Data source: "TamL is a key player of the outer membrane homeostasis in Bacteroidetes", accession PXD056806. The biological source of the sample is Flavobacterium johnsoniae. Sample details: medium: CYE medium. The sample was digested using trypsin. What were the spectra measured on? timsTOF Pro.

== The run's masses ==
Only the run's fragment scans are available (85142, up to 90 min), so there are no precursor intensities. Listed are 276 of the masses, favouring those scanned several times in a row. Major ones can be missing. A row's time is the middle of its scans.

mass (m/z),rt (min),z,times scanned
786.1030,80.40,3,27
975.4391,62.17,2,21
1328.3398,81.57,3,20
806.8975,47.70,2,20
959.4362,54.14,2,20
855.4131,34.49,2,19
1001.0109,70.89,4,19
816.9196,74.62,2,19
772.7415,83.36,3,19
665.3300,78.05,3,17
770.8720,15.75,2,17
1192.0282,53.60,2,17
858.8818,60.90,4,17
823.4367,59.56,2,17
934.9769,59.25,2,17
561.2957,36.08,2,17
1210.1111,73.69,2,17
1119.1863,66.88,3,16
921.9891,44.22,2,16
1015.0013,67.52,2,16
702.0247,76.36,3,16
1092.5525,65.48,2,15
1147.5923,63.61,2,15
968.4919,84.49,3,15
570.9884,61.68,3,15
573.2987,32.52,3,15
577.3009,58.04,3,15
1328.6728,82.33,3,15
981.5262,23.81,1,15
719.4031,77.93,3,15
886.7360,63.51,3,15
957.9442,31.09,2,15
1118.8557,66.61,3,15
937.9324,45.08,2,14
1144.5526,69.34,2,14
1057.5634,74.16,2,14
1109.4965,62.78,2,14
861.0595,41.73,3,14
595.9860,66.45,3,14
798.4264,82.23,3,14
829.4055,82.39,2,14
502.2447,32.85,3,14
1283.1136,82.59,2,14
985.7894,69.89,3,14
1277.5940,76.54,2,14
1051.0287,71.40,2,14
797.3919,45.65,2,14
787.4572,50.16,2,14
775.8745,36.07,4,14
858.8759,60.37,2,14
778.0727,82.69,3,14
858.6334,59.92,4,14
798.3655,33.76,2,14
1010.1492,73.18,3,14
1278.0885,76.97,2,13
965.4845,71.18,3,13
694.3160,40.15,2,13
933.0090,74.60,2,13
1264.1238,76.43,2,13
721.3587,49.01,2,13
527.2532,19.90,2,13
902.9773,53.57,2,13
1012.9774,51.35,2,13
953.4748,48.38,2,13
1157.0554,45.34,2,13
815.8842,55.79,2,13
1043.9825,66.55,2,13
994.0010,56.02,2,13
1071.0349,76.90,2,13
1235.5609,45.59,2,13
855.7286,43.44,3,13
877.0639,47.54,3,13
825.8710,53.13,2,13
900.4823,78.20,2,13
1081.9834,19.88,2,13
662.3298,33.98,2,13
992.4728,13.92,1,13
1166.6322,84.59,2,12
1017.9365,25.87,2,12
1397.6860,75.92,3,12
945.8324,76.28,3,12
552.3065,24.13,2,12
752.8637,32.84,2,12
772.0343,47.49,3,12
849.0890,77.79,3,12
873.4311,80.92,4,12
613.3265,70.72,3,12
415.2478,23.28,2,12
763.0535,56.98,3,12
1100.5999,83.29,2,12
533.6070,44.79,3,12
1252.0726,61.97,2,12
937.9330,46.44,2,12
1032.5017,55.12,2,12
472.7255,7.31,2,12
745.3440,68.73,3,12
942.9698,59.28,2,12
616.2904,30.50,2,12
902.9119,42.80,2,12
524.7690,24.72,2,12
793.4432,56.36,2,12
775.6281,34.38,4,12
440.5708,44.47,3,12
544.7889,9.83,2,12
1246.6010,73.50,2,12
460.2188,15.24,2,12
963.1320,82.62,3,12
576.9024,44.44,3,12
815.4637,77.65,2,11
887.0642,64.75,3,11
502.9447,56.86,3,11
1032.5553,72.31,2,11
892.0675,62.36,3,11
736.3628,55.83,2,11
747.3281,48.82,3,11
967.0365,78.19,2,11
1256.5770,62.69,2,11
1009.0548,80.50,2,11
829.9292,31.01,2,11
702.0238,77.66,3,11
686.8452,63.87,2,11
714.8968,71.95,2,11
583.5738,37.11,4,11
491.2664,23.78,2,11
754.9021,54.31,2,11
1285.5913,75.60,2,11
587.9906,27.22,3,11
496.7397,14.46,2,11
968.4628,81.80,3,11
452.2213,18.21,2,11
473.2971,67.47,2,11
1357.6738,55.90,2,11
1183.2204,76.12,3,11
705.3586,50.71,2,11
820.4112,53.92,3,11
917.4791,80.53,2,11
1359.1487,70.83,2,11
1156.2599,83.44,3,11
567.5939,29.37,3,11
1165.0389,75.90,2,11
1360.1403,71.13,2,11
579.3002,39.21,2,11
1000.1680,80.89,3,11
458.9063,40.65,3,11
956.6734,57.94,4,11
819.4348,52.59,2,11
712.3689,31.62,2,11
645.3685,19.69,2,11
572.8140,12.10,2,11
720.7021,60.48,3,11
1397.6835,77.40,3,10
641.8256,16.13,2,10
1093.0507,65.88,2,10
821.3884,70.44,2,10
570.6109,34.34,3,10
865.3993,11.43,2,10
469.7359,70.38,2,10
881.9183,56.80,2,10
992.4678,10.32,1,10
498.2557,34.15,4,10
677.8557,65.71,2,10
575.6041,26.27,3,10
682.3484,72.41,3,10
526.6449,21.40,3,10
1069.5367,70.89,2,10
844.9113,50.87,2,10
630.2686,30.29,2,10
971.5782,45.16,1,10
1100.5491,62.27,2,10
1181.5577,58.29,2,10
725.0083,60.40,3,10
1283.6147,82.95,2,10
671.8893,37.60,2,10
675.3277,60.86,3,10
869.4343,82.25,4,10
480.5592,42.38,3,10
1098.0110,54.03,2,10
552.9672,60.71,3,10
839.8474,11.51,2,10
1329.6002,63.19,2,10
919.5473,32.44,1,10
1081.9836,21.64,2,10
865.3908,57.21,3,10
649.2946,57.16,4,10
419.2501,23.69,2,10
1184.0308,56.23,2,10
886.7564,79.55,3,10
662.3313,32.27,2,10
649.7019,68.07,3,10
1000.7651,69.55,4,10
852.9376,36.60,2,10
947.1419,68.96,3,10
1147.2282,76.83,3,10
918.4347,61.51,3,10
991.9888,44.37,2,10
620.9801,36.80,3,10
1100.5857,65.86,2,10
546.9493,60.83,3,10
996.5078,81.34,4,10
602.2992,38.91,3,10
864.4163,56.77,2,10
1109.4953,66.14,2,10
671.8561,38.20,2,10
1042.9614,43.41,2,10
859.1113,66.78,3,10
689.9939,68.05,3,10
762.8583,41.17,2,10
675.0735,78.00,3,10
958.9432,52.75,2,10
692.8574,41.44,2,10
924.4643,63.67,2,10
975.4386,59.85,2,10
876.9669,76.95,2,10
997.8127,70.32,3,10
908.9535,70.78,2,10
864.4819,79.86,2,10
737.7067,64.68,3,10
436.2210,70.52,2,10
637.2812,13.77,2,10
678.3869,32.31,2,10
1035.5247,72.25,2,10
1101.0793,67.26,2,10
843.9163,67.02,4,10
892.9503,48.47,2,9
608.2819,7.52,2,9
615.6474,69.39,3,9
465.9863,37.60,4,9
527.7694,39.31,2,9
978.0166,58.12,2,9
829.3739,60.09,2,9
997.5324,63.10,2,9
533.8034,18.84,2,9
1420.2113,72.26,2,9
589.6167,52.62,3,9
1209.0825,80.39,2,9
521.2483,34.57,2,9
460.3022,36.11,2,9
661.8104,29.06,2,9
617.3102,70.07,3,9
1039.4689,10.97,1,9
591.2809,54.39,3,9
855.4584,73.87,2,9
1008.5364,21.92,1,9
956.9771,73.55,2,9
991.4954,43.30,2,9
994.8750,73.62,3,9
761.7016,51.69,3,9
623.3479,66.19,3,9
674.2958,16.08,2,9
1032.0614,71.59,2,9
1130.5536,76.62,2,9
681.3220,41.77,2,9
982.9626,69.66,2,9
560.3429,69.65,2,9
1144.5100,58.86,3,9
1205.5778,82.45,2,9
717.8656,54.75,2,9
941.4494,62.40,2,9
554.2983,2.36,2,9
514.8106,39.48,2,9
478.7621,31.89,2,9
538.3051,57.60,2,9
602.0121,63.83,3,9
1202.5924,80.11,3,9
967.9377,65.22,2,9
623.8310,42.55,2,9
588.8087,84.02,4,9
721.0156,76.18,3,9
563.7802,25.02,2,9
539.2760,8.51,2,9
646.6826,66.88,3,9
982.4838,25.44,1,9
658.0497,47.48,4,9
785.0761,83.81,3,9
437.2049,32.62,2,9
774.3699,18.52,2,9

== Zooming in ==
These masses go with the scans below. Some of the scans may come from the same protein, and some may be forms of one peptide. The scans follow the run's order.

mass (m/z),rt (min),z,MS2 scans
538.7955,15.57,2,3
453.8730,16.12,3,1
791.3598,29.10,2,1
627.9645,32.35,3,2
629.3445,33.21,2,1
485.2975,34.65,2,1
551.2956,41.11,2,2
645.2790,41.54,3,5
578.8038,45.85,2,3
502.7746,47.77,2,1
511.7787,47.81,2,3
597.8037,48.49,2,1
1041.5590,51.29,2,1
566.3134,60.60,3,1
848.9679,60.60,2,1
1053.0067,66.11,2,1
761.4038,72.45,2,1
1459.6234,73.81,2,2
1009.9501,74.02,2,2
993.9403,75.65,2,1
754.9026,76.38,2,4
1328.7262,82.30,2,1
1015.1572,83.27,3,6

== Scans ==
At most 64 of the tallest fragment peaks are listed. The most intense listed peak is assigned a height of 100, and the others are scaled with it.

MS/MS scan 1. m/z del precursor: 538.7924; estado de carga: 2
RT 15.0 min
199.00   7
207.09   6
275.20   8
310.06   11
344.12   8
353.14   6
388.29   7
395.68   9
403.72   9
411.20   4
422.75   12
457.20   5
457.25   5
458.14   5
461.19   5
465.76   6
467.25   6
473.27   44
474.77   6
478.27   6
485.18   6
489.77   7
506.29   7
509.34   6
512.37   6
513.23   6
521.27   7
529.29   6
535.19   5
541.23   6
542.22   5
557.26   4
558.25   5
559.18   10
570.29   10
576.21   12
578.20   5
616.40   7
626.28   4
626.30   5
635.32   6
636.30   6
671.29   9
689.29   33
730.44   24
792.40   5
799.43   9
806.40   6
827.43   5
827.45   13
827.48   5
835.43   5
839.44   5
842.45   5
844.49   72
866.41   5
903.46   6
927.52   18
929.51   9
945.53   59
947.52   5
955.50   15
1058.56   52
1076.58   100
Proposed peptides: {"MTNNDILKK": "99%"}
Marked peaks: 275.20 is y2, 388.29 is y3, 616.40 is y5, 730.44 is y6, 844.49 is y7, 422.75 is y7(2+), 945.53 is y8, 473.27 is y8(2+), 461.19 is b4, 576.21 is b5, 689.29 is b6, 827.45 is y7-17, 927.52 is y8-18, 559.18 is b5-17, 671.29 is b6-18, 1076.58 is prec, 344.12 is NND internal

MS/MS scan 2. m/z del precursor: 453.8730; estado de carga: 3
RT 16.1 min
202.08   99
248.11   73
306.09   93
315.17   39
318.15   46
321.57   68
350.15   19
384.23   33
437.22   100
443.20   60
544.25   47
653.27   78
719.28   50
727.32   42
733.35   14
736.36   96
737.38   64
Proposed peptides: {"DGSYVITMSDGSK": "60%"}
Marked peaks: 736.36 is b7

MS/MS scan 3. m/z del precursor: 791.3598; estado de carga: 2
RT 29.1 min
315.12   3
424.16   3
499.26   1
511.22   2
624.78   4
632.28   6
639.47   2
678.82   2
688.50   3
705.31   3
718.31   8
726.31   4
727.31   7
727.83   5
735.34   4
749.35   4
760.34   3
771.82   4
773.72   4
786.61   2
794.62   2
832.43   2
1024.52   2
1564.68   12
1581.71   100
Proposed peptides: {"ISM(ox)DELINQMDEK": "55%"}
Marked peaks: 705.31 is b6, 632.28 is y5-18, 726.31 is y12-17(2+), 1581.71 is prec

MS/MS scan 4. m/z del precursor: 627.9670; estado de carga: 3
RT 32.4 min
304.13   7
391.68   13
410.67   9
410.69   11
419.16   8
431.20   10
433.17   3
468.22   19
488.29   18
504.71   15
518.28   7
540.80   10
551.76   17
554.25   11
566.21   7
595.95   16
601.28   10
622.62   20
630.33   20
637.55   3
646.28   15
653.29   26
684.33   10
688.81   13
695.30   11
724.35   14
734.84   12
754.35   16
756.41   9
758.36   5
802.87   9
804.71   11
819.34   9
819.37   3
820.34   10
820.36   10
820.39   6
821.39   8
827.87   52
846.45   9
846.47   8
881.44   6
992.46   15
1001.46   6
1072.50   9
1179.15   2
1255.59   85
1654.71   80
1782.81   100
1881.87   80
Proposed peptides: {"VKADYESAQAHFQEMK": "90%"}
Marked peaks: 819.37 is y6, 653.29 is y11(2+), 734.84 is y12(2+), 1654.71 is y14, 827.87 is y14(2+), 1782.81 is y15, 992.46 is b9, 802.87 is b14(2+), 1001.46 is y8-17, 1072.50 is y9-17, 819.34 is y14-17(2+), 1881.87 is prec

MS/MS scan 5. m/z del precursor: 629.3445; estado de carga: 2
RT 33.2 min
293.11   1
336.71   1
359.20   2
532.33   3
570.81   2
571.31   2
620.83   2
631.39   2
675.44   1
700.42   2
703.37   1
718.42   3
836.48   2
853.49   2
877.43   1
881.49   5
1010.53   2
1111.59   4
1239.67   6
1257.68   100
Proposed peptides: {"RLYVVSYETK": "99%"}
Marked peaks: 532.33 is b4, 631.39 is b5, 718.42 is b6, 881.49 is b7, 1010.53 is b8, 1111.59 is b9, 359.20 is y3-18, 700.42 is b6-18, 853.49 is a7, 620.83 is prec-17(2+), 1257.68 is prec

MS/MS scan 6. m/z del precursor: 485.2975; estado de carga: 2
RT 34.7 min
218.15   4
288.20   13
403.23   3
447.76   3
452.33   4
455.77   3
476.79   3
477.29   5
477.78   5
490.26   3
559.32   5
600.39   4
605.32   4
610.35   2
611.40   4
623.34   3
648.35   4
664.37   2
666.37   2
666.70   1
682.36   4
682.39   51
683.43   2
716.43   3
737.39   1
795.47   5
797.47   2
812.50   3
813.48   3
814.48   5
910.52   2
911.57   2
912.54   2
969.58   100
Proposed peptides: {"RPLLSDLR": "99%"}
Marked peaks: 288.20 is y2, 403.23 is y3, 490.26 is y4, 716.43 is y6, 813.48 is y7, 682.39 is b6, 795.47 is b7, 664.37 is b6-18, 476.79 is prec-17(2+), 969.58 is prec

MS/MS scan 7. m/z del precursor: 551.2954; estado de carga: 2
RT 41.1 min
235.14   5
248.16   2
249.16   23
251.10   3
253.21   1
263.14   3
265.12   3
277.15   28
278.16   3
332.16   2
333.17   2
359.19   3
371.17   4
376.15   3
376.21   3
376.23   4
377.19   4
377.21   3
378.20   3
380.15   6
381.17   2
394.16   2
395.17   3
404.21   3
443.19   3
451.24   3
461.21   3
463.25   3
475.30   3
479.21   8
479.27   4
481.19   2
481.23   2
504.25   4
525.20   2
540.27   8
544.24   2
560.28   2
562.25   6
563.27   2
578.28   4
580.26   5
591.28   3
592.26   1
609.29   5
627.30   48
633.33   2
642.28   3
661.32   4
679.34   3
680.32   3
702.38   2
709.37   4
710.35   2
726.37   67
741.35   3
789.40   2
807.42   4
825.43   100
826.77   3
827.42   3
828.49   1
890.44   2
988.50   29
Proposed peptides: {"LYVVSYETK": "99%"}
Marked peaks: 248.16 is y2, 377.21 is y3, 540.27 is y4, 627.30 is y5, 726.37 is y6, 825.43 is y7, 988.50 is y8, 277.15 is b2, 376.23 is b3, 475.30 is b4, 359.19 is y3-18, 609.29 is y5-18, 807.42 is y7-18, 404.21 is y7-18(2+), 249.16 is a2, 376.15 is YET-18 internal, 380.15 is SYE internal, 394.16 is YET internal, 479.21 is VSYE internal, 481.19 is SYET internal

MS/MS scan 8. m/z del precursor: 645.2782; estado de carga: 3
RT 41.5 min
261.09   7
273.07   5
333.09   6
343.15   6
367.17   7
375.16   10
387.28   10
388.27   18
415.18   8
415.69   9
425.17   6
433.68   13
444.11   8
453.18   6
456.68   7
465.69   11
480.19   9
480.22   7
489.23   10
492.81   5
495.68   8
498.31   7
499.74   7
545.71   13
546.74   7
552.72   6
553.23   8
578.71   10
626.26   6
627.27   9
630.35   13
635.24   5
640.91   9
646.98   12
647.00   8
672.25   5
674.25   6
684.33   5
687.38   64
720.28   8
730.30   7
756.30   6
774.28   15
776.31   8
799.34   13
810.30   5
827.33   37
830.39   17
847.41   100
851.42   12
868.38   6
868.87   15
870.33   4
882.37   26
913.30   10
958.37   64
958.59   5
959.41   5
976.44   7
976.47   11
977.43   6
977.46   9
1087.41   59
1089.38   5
Proposed peptides: {"AEDHPNYMEC(cam)GDQVLR": "90%"}
Marked peaks: 387.28 is y3, 630.35 is y5, 687.38 is y6, 847.41 is y7, 976.44 is y8, 453.18 is b4, 827.33 is b7, 958.37 is b8, 1087.41 is b9, 774.28 is b13(2+), 498.31 is y4-17, 830.39 is y7-17, 415.69 is y7-17(2+), 959.41 is y8-17, 480.22 is y8-17(2+), 627.27 is y10-17(2+), 810.30 is b7-17, 799.34 is a7, 261.09 is ME internal, 375.16 is PNY internal, 635.24 is PNYME internal

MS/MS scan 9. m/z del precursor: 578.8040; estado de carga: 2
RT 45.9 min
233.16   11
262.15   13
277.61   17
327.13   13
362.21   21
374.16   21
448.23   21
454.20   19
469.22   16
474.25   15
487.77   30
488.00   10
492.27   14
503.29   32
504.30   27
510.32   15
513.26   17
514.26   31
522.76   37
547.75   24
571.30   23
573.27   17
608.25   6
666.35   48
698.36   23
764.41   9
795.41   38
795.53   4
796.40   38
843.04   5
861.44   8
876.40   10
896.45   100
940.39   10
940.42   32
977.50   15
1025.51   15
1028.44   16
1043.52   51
Proposed peptides: {"IFTEYQISR": "99%"}
Marked peaks: 503.29 is y4, 666.35 is y5, 795.41 is y6, 896.45 is y7, 1043.52 is y8, 362.21 is b3, 1025.51 is y8-18, 513.26 is y8-18(2+)

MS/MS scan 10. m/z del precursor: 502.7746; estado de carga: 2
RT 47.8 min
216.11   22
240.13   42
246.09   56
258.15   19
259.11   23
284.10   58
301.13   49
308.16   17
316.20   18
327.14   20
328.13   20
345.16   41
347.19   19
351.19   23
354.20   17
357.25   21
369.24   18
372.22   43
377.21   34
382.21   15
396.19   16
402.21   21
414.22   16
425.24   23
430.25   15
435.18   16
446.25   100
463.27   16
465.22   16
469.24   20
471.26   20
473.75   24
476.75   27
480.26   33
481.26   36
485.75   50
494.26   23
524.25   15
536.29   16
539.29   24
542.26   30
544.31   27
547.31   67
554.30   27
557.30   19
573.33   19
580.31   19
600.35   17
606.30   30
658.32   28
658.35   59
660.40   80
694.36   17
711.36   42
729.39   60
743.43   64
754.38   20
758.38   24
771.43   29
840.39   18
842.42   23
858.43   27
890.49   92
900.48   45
Proposed peptides: {"NFT(-h2o)LTVAEK": "90%"}
Marked peaks: 347.19 is y3, 446.25 is y4, 547.31 is y5, 660.40 is y6, 743.43 is y7, 372.22 is y7(2+), 890.49 is y8, 345.16 is b3, 658.35 is b6, 729.39 is b7, 858.43 is b8, 258.15 is y2-18, 327.14 is b3-18, 328.13 is b3-17, 542.26 is b5-17, 494.26 is prec-17(2+)

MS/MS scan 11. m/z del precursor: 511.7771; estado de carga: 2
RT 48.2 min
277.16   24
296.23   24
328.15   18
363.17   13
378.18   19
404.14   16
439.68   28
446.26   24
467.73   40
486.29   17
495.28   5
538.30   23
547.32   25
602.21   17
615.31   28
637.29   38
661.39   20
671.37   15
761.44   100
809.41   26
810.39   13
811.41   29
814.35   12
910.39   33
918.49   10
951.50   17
Against scan 10, the neutral mass is about 18.00 Da heavier. Recurring here: that scan's y4 and y5. Moved by the same mass: scan 10's y7 to 761.44.
Proposed peptides: {"NFTLTVAEK": "98%"}
Marked peaks: 446.26 is y4, 547.32 is y5, 761.44 is y7, 363.17 is b3

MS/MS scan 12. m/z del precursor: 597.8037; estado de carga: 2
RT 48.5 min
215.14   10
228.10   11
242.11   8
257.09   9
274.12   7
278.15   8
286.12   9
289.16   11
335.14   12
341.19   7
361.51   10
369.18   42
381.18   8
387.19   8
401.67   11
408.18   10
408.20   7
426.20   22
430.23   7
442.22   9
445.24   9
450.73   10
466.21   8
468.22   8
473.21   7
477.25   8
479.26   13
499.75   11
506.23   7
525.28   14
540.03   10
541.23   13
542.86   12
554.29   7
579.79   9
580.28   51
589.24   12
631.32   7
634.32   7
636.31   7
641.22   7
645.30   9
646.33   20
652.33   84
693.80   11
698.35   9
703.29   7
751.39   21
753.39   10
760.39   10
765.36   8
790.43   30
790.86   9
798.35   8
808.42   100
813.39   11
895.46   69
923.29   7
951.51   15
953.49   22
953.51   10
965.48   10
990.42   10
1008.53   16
Proposed peptides: {"EGLSGVATGFEK": "90%"}
Marked peaks: 652.33 is y6, 751.39 is y7, 808.42 is y8, 895.46 is y9, 1008.53 is y10, 387.19 is b4, 634.32 is y6-18, 369.18 is b4-18, 426.20 is b5-18

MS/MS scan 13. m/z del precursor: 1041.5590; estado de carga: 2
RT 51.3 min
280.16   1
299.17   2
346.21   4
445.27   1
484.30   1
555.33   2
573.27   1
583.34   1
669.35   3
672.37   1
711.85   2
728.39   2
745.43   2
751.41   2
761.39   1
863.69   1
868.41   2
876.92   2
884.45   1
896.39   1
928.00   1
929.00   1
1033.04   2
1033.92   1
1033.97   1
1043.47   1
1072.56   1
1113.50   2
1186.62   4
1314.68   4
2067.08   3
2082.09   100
Proposed peptides: {"LNAALADVQNAQQNSVVAQK": "90%"}
Marked peaks: 346.21 is y3, 445.27 is y4, 745.43 is y7, 1072.56 is y10, 1186.62 is y11, 1314.68 is y12, 928.00 is y18(2+), 299.17 is b3, 669.35 is b7, 728.39 is y7-17, 751.41 is b8-17, 1033.04 is prec-17(2+), 2082.09 is prec

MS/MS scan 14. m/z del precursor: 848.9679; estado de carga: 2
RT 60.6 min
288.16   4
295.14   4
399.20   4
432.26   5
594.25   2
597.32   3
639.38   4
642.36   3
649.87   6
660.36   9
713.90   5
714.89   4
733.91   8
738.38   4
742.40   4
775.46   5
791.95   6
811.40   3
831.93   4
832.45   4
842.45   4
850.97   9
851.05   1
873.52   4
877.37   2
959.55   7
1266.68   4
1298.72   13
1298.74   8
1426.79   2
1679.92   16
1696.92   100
Proposed peptides: {"NVGQPEISVILDREK": "99%"}
Marked peaks: 432.26 is y3, 660.36 is y5, 959.55 is y8, 1298.72 is y11, 649.87 is y11(2+), 1426.79 is y12, 713.90 is y12(2+), 742.40 is y13(2+), 791.95 is y14(2+), 399.20 is b4, 738.38 is b7, 642.36 is y5-18, 733.91 is y13-17(2+), 1696.92 is prec

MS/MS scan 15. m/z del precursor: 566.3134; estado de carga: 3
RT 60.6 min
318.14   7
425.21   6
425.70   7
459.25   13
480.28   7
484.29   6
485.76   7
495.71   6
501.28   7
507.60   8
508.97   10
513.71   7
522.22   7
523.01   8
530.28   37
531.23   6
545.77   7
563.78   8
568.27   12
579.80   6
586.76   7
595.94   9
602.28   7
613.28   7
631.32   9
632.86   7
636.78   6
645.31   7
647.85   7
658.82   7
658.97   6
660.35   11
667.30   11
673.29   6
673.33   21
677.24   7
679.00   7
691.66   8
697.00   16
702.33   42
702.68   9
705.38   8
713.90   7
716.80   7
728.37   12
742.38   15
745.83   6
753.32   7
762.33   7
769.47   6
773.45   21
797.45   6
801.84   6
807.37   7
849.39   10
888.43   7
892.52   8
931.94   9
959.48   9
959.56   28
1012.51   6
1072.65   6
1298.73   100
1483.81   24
Same neutral mass as scan 14, in a different charge state and at about the same time. The peaks in common include that scan's y5, y8, y11 and y12(2+).
Proposed peptides: {"NVGQPEISVILDREK": "99%"}
Marked peaks: 660.35 is y5, 773.45 is y6, 959.56 is y8, 480.28 is y8(2+), 1072.65 is y9, 1298.73 is y11, 713.90 is y12(2+), 1483.81 is y13, 705.38 is y12-17(2+)

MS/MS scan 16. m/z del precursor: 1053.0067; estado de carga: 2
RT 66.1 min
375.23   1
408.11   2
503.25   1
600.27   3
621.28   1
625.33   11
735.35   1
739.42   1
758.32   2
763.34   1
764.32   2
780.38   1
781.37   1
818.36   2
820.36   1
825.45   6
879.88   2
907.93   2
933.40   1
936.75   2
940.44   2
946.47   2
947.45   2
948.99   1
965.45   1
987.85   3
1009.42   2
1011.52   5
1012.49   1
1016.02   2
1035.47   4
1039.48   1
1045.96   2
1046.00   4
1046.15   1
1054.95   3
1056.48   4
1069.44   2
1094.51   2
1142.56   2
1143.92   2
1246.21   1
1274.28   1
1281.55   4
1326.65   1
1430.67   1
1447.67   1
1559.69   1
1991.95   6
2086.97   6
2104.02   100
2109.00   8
Proposed peptides: {"LNFQNYGQEGESIYSISR": "90%"}
Marked peaks: 375.23 is y3, 625.33 is y5, 825.45 is y7, 1011.52 is y9, 503.25 is b4, 780.38 is b6, 965.45 is b8, 1094.51 is b9, 600.27 is b5-17, 763.34 is b6-17, 820.36 is b7-17, 947.45 is b8-18

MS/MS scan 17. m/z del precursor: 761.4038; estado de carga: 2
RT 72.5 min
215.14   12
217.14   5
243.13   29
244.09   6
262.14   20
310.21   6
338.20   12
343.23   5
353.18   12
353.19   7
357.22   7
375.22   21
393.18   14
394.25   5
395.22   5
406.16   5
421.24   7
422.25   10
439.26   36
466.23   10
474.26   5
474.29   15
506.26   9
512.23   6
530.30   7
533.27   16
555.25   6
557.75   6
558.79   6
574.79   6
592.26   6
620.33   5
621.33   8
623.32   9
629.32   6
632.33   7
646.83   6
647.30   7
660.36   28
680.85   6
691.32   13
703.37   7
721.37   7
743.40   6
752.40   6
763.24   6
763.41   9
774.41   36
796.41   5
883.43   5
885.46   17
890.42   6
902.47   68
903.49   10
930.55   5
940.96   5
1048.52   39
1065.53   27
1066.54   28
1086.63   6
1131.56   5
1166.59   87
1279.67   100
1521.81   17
Proposed peptides: {"ELLTYQNWVIDK": "99%"}
Marked peaks: 262.14 is y2, 375.22 is y3, 474.29 is y4, 660.36 is y5, 774.41 is y6, 902.47 is y7, 1065.53 is y8, 533.27 is y8(2+), 1166.59 is y9, 1279.67 is y10, 243.13 is b2, 620.33 is b5, 1048.52 is b8, 885.46 is y7-17, 574.79 is y9-18(2+), 338.20 is b3-18, 439.26 is b4-18, 215.14 is a2, 752.40 is prec-18(2+), 393.18 is TYQ internal, 506.26 is LTYQ internal, 1066.54 is y8 isotope

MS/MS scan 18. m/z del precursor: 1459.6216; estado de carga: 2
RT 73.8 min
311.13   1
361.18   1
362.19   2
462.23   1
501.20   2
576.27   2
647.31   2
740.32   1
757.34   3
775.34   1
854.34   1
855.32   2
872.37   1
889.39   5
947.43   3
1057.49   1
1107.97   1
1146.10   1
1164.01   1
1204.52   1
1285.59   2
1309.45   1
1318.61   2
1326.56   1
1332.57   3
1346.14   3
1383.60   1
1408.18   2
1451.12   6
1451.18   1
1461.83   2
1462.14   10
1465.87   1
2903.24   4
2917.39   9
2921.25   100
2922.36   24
Proposed peptides: {"SGTGTNWANPAYEWGYTDNWANTDAR": "90%"}
Marked peaks: 361.18 is y3, 462.23 is y4, 576.27 is y5, 647.31 is y6, 947.43 is y8, 1326.56 is y11, 1383.60 is y12, 1107.97 is y19(2+), 775.34 is b8, 889.39 is b9, 501.20 is b6-17, 757.34 is b8-18, 872.37 is b9-17, 1332.57 is b13-17, 1451.12 is prec-17(2+)

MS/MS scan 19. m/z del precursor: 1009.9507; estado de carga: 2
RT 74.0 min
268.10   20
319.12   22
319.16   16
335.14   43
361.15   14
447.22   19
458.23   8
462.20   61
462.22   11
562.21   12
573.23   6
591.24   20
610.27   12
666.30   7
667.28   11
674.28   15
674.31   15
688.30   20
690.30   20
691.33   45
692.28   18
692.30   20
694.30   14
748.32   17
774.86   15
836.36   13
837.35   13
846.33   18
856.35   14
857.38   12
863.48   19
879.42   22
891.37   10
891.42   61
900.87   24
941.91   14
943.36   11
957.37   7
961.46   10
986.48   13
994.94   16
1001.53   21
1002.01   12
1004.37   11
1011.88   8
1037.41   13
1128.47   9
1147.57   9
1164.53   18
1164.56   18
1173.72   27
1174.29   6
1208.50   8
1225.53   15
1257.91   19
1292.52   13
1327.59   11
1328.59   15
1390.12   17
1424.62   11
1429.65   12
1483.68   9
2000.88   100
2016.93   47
Proposed peptides: {"FAGADETYC(cam)IEALMQDGK": "99%"}
Marked peaks: 319.16 is y3, 447.22 is y4, 691.33 is y6, 891.42 is y8, 1164.53 is y10, 1327.59 is y11, 900.87 is y16(2+), 462.20 is b5, 591.24 is b6, 692.30 is b7, 1128.47 is b10, 674.31 is y6-17, 986.48 is y9-18, 573.23 is b6-18, 674.28 is b7-18, 837.35 is b8-18, 1328.59 is y11 isotope

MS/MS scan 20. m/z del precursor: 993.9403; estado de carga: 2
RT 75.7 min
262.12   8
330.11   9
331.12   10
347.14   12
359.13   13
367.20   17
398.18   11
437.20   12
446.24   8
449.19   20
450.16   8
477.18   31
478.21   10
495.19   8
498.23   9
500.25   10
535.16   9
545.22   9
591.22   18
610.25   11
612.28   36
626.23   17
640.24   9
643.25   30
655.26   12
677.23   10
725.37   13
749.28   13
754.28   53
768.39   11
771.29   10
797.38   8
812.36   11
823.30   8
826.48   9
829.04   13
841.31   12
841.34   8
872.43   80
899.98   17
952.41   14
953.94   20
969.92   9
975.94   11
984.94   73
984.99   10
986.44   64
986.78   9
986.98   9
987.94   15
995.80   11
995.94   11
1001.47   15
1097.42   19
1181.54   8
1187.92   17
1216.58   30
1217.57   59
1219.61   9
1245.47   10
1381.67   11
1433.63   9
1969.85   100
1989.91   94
Proposed peptides: {"QSMFNYSQEFLNMGYK": "99%"}
Marked peaks: 367.20 is y3, 498.23 is y4, 612.28 is y5, 725.37 is y6, 872.43 is y7, 1001.47 is y8, 1216.58 is y10, 347.14 is b3, 812.36 is y13-17(2+), 330.11 is b3-17, 477.18 is b4-17, 591.22 is b5-17, 754.28 is b6-17, 841.31 is b7-17, 1097.42 is b9-18, 1245.47 is b10-17, 984.94 is prec-18(2+)

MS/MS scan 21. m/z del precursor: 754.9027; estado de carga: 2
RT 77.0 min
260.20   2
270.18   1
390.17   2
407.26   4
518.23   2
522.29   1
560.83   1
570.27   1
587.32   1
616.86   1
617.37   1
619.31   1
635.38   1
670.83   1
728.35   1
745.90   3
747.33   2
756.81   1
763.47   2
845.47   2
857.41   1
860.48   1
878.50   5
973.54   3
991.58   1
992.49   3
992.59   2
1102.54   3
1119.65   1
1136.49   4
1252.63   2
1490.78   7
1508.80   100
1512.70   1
Proposed peptides: no peptide assigned

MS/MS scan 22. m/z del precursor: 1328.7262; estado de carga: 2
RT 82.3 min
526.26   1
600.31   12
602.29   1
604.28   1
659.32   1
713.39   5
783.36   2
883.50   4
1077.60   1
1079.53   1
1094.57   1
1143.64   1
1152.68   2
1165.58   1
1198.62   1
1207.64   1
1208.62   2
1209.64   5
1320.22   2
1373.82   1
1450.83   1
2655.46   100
Proposed peptides: none found
Several fragments fit a peptide of similar m/z: LLYDNLNFTLPQAGIVGIIGPNGAGK (2+, m/z 1328.22): 600.31 is y7, 713.39 is y8, 883.50 is y10, 1152.68 is y13, 1207.64 is b10

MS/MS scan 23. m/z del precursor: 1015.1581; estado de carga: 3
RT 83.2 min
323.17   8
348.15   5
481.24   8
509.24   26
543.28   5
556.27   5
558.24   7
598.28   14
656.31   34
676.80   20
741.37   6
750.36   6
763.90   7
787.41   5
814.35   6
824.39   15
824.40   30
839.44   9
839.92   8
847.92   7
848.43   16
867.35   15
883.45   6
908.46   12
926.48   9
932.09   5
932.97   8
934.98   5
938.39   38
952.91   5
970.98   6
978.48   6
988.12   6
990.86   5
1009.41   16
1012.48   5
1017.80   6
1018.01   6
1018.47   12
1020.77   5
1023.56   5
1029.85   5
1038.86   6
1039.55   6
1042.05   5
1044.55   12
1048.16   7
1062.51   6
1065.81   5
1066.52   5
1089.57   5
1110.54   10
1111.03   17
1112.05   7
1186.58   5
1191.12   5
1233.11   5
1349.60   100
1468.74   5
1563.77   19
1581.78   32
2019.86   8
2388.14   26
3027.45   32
Proposed peptides: {"VFDFFPAPGQFINTLPAATAADTDETMR": "90%"}
Marked peaks: 867.35 is y7, 938.39 is y8, 1009.41 is y9, 1349.60 is y13, 1110.54 is y21(2+), 2388.14 is y23, 509.24 is b4, 656.31 is b5, 824.40 is b7, 978.48 is b9, 1581.78 is b14, 1563.77 is b14-18, 481.24 is a4, 323.17 is PAPG internal

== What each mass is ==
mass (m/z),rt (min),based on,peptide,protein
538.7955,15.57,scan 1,MTNNDILKK,Uncharacterized protein (A5FHW7)
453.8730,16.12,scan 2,DGSYVITMSDGSK (uncertain),"PKD domain containing protein (A5FIR6), if the peptide is right"
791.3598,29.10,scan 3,ISM(ox)DELINQMDEK (uncertain),"Cobalt-zinc-cadmium resistance protein CzcA (A0A1M5VXK3), if the peptide is right"
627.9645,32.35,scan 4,VKADYESAQAHFQEMK,Secretion protein HlyD family protein (A5FK85)
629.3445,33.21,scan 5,RLYVVSYETK,PKD domain containing protein (A5FIR6)
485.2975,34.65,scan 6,RPLLSDLR,Replicative DNA helicase (A0A1M7E2D5)
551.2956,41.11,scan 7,LYVVSYETK,PKD domain containing protein (A5FIR6)
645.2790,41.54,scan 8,AEDHPNYMEC(cam)GDQVLR,Uncharacterized protein (A5FHW7)
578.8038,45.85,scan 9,IFTEYQISR,kmo
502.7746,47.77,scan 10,NFT(-h2o)LTVAEK,PKD domain containing protein (A5FIR6)
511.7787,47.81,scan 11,NFTLTVAEK,PKD domain containing protein (A5FIR6)
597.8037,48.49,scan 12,EGLSGVATGFEK,Replicative DNA helicase (A0A1M7E2D5)
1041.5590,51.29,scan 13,LNAALADVQNAQQNSVVAQK,Secretion protein HlyD family protein (A5FK85)
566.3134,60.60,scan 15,NVGQPEISVILDREK,Cobalt-zinc-cadmium resistance protein CzcA (A0A1M5VXK3)
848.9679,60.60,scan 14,NVGQPEISVILDREK,Cobalt-zinc-cadmium resistance protein CzcA (A0A1M5VXK3)
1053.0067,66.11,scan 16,LNFQNYGQEGESIYSISR,kmo
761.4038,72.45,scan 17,ELLTYQNWVIDK,Cobalt-zinc-cadmium resistance protein CzcA (A0A1M5VXK3)
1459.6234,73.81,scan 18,SGTGTNWANPAYEWGYTDNWANTDAR,PKD domain containing protein (A5FIR6)
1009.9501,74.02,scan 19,FAGADETYC(cam)IEALMQDGK,proS
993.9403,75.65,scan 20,QSMFNYSQEFLNMGYK,kmo
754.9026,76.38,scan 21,unassigned,-
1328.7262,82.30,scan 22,unassigned,-
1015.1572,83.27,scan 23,VFDFFPAPGQFINTLPAATAADTDETMR,PKD domain containing protein (A5FIR6)

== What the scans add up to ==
- Scans 1 and 8: 2 peptides of Uncharacterized protein (Fjoh_2166, A5FHW7). These scans cover residues 1-9 and 43-58 of its 154 residues.
- Scans 4 and 13: 2 peptides of Secretion protein HlyD family protein (Fjoh_1354, A5FK85). These scans cover residues 95-114 and 164-179 of its 349 residues.
- Scans 5, 7, 10, 11, 18 and 23: 5 peptides of PKD domain containing protein (Fjoh_1873, A5FIR6). These scans cover residues 49-58, 244-252, 261-288 and 441-466 of its 519 residues. Scan 2 may belong here too.
- Scans 6 and 12: 2 peptides of Replicative DNA helicase (SAMN05444388_10320, A0A1M7E2D5). These scans cover residues 196-207 and 392-399 of its 514 residues.
- Scans 9, 16 and 20: 3 peptides of Kynurenine 3-monooxygenase (kmo, A5FMP6). These scans cover residues 88-105, 174-189 and 337-345 of its 446 residues.
- Scans 14, 15 and 17: 2 peptides of Cobalt-zinc-cadmium resistance protein CzcA (SAMN05444388_1218, A0A1M5VXK3). These scans cover residues 154-165 and 715-729 of its 1032 residues. Scan 3 may belong here too.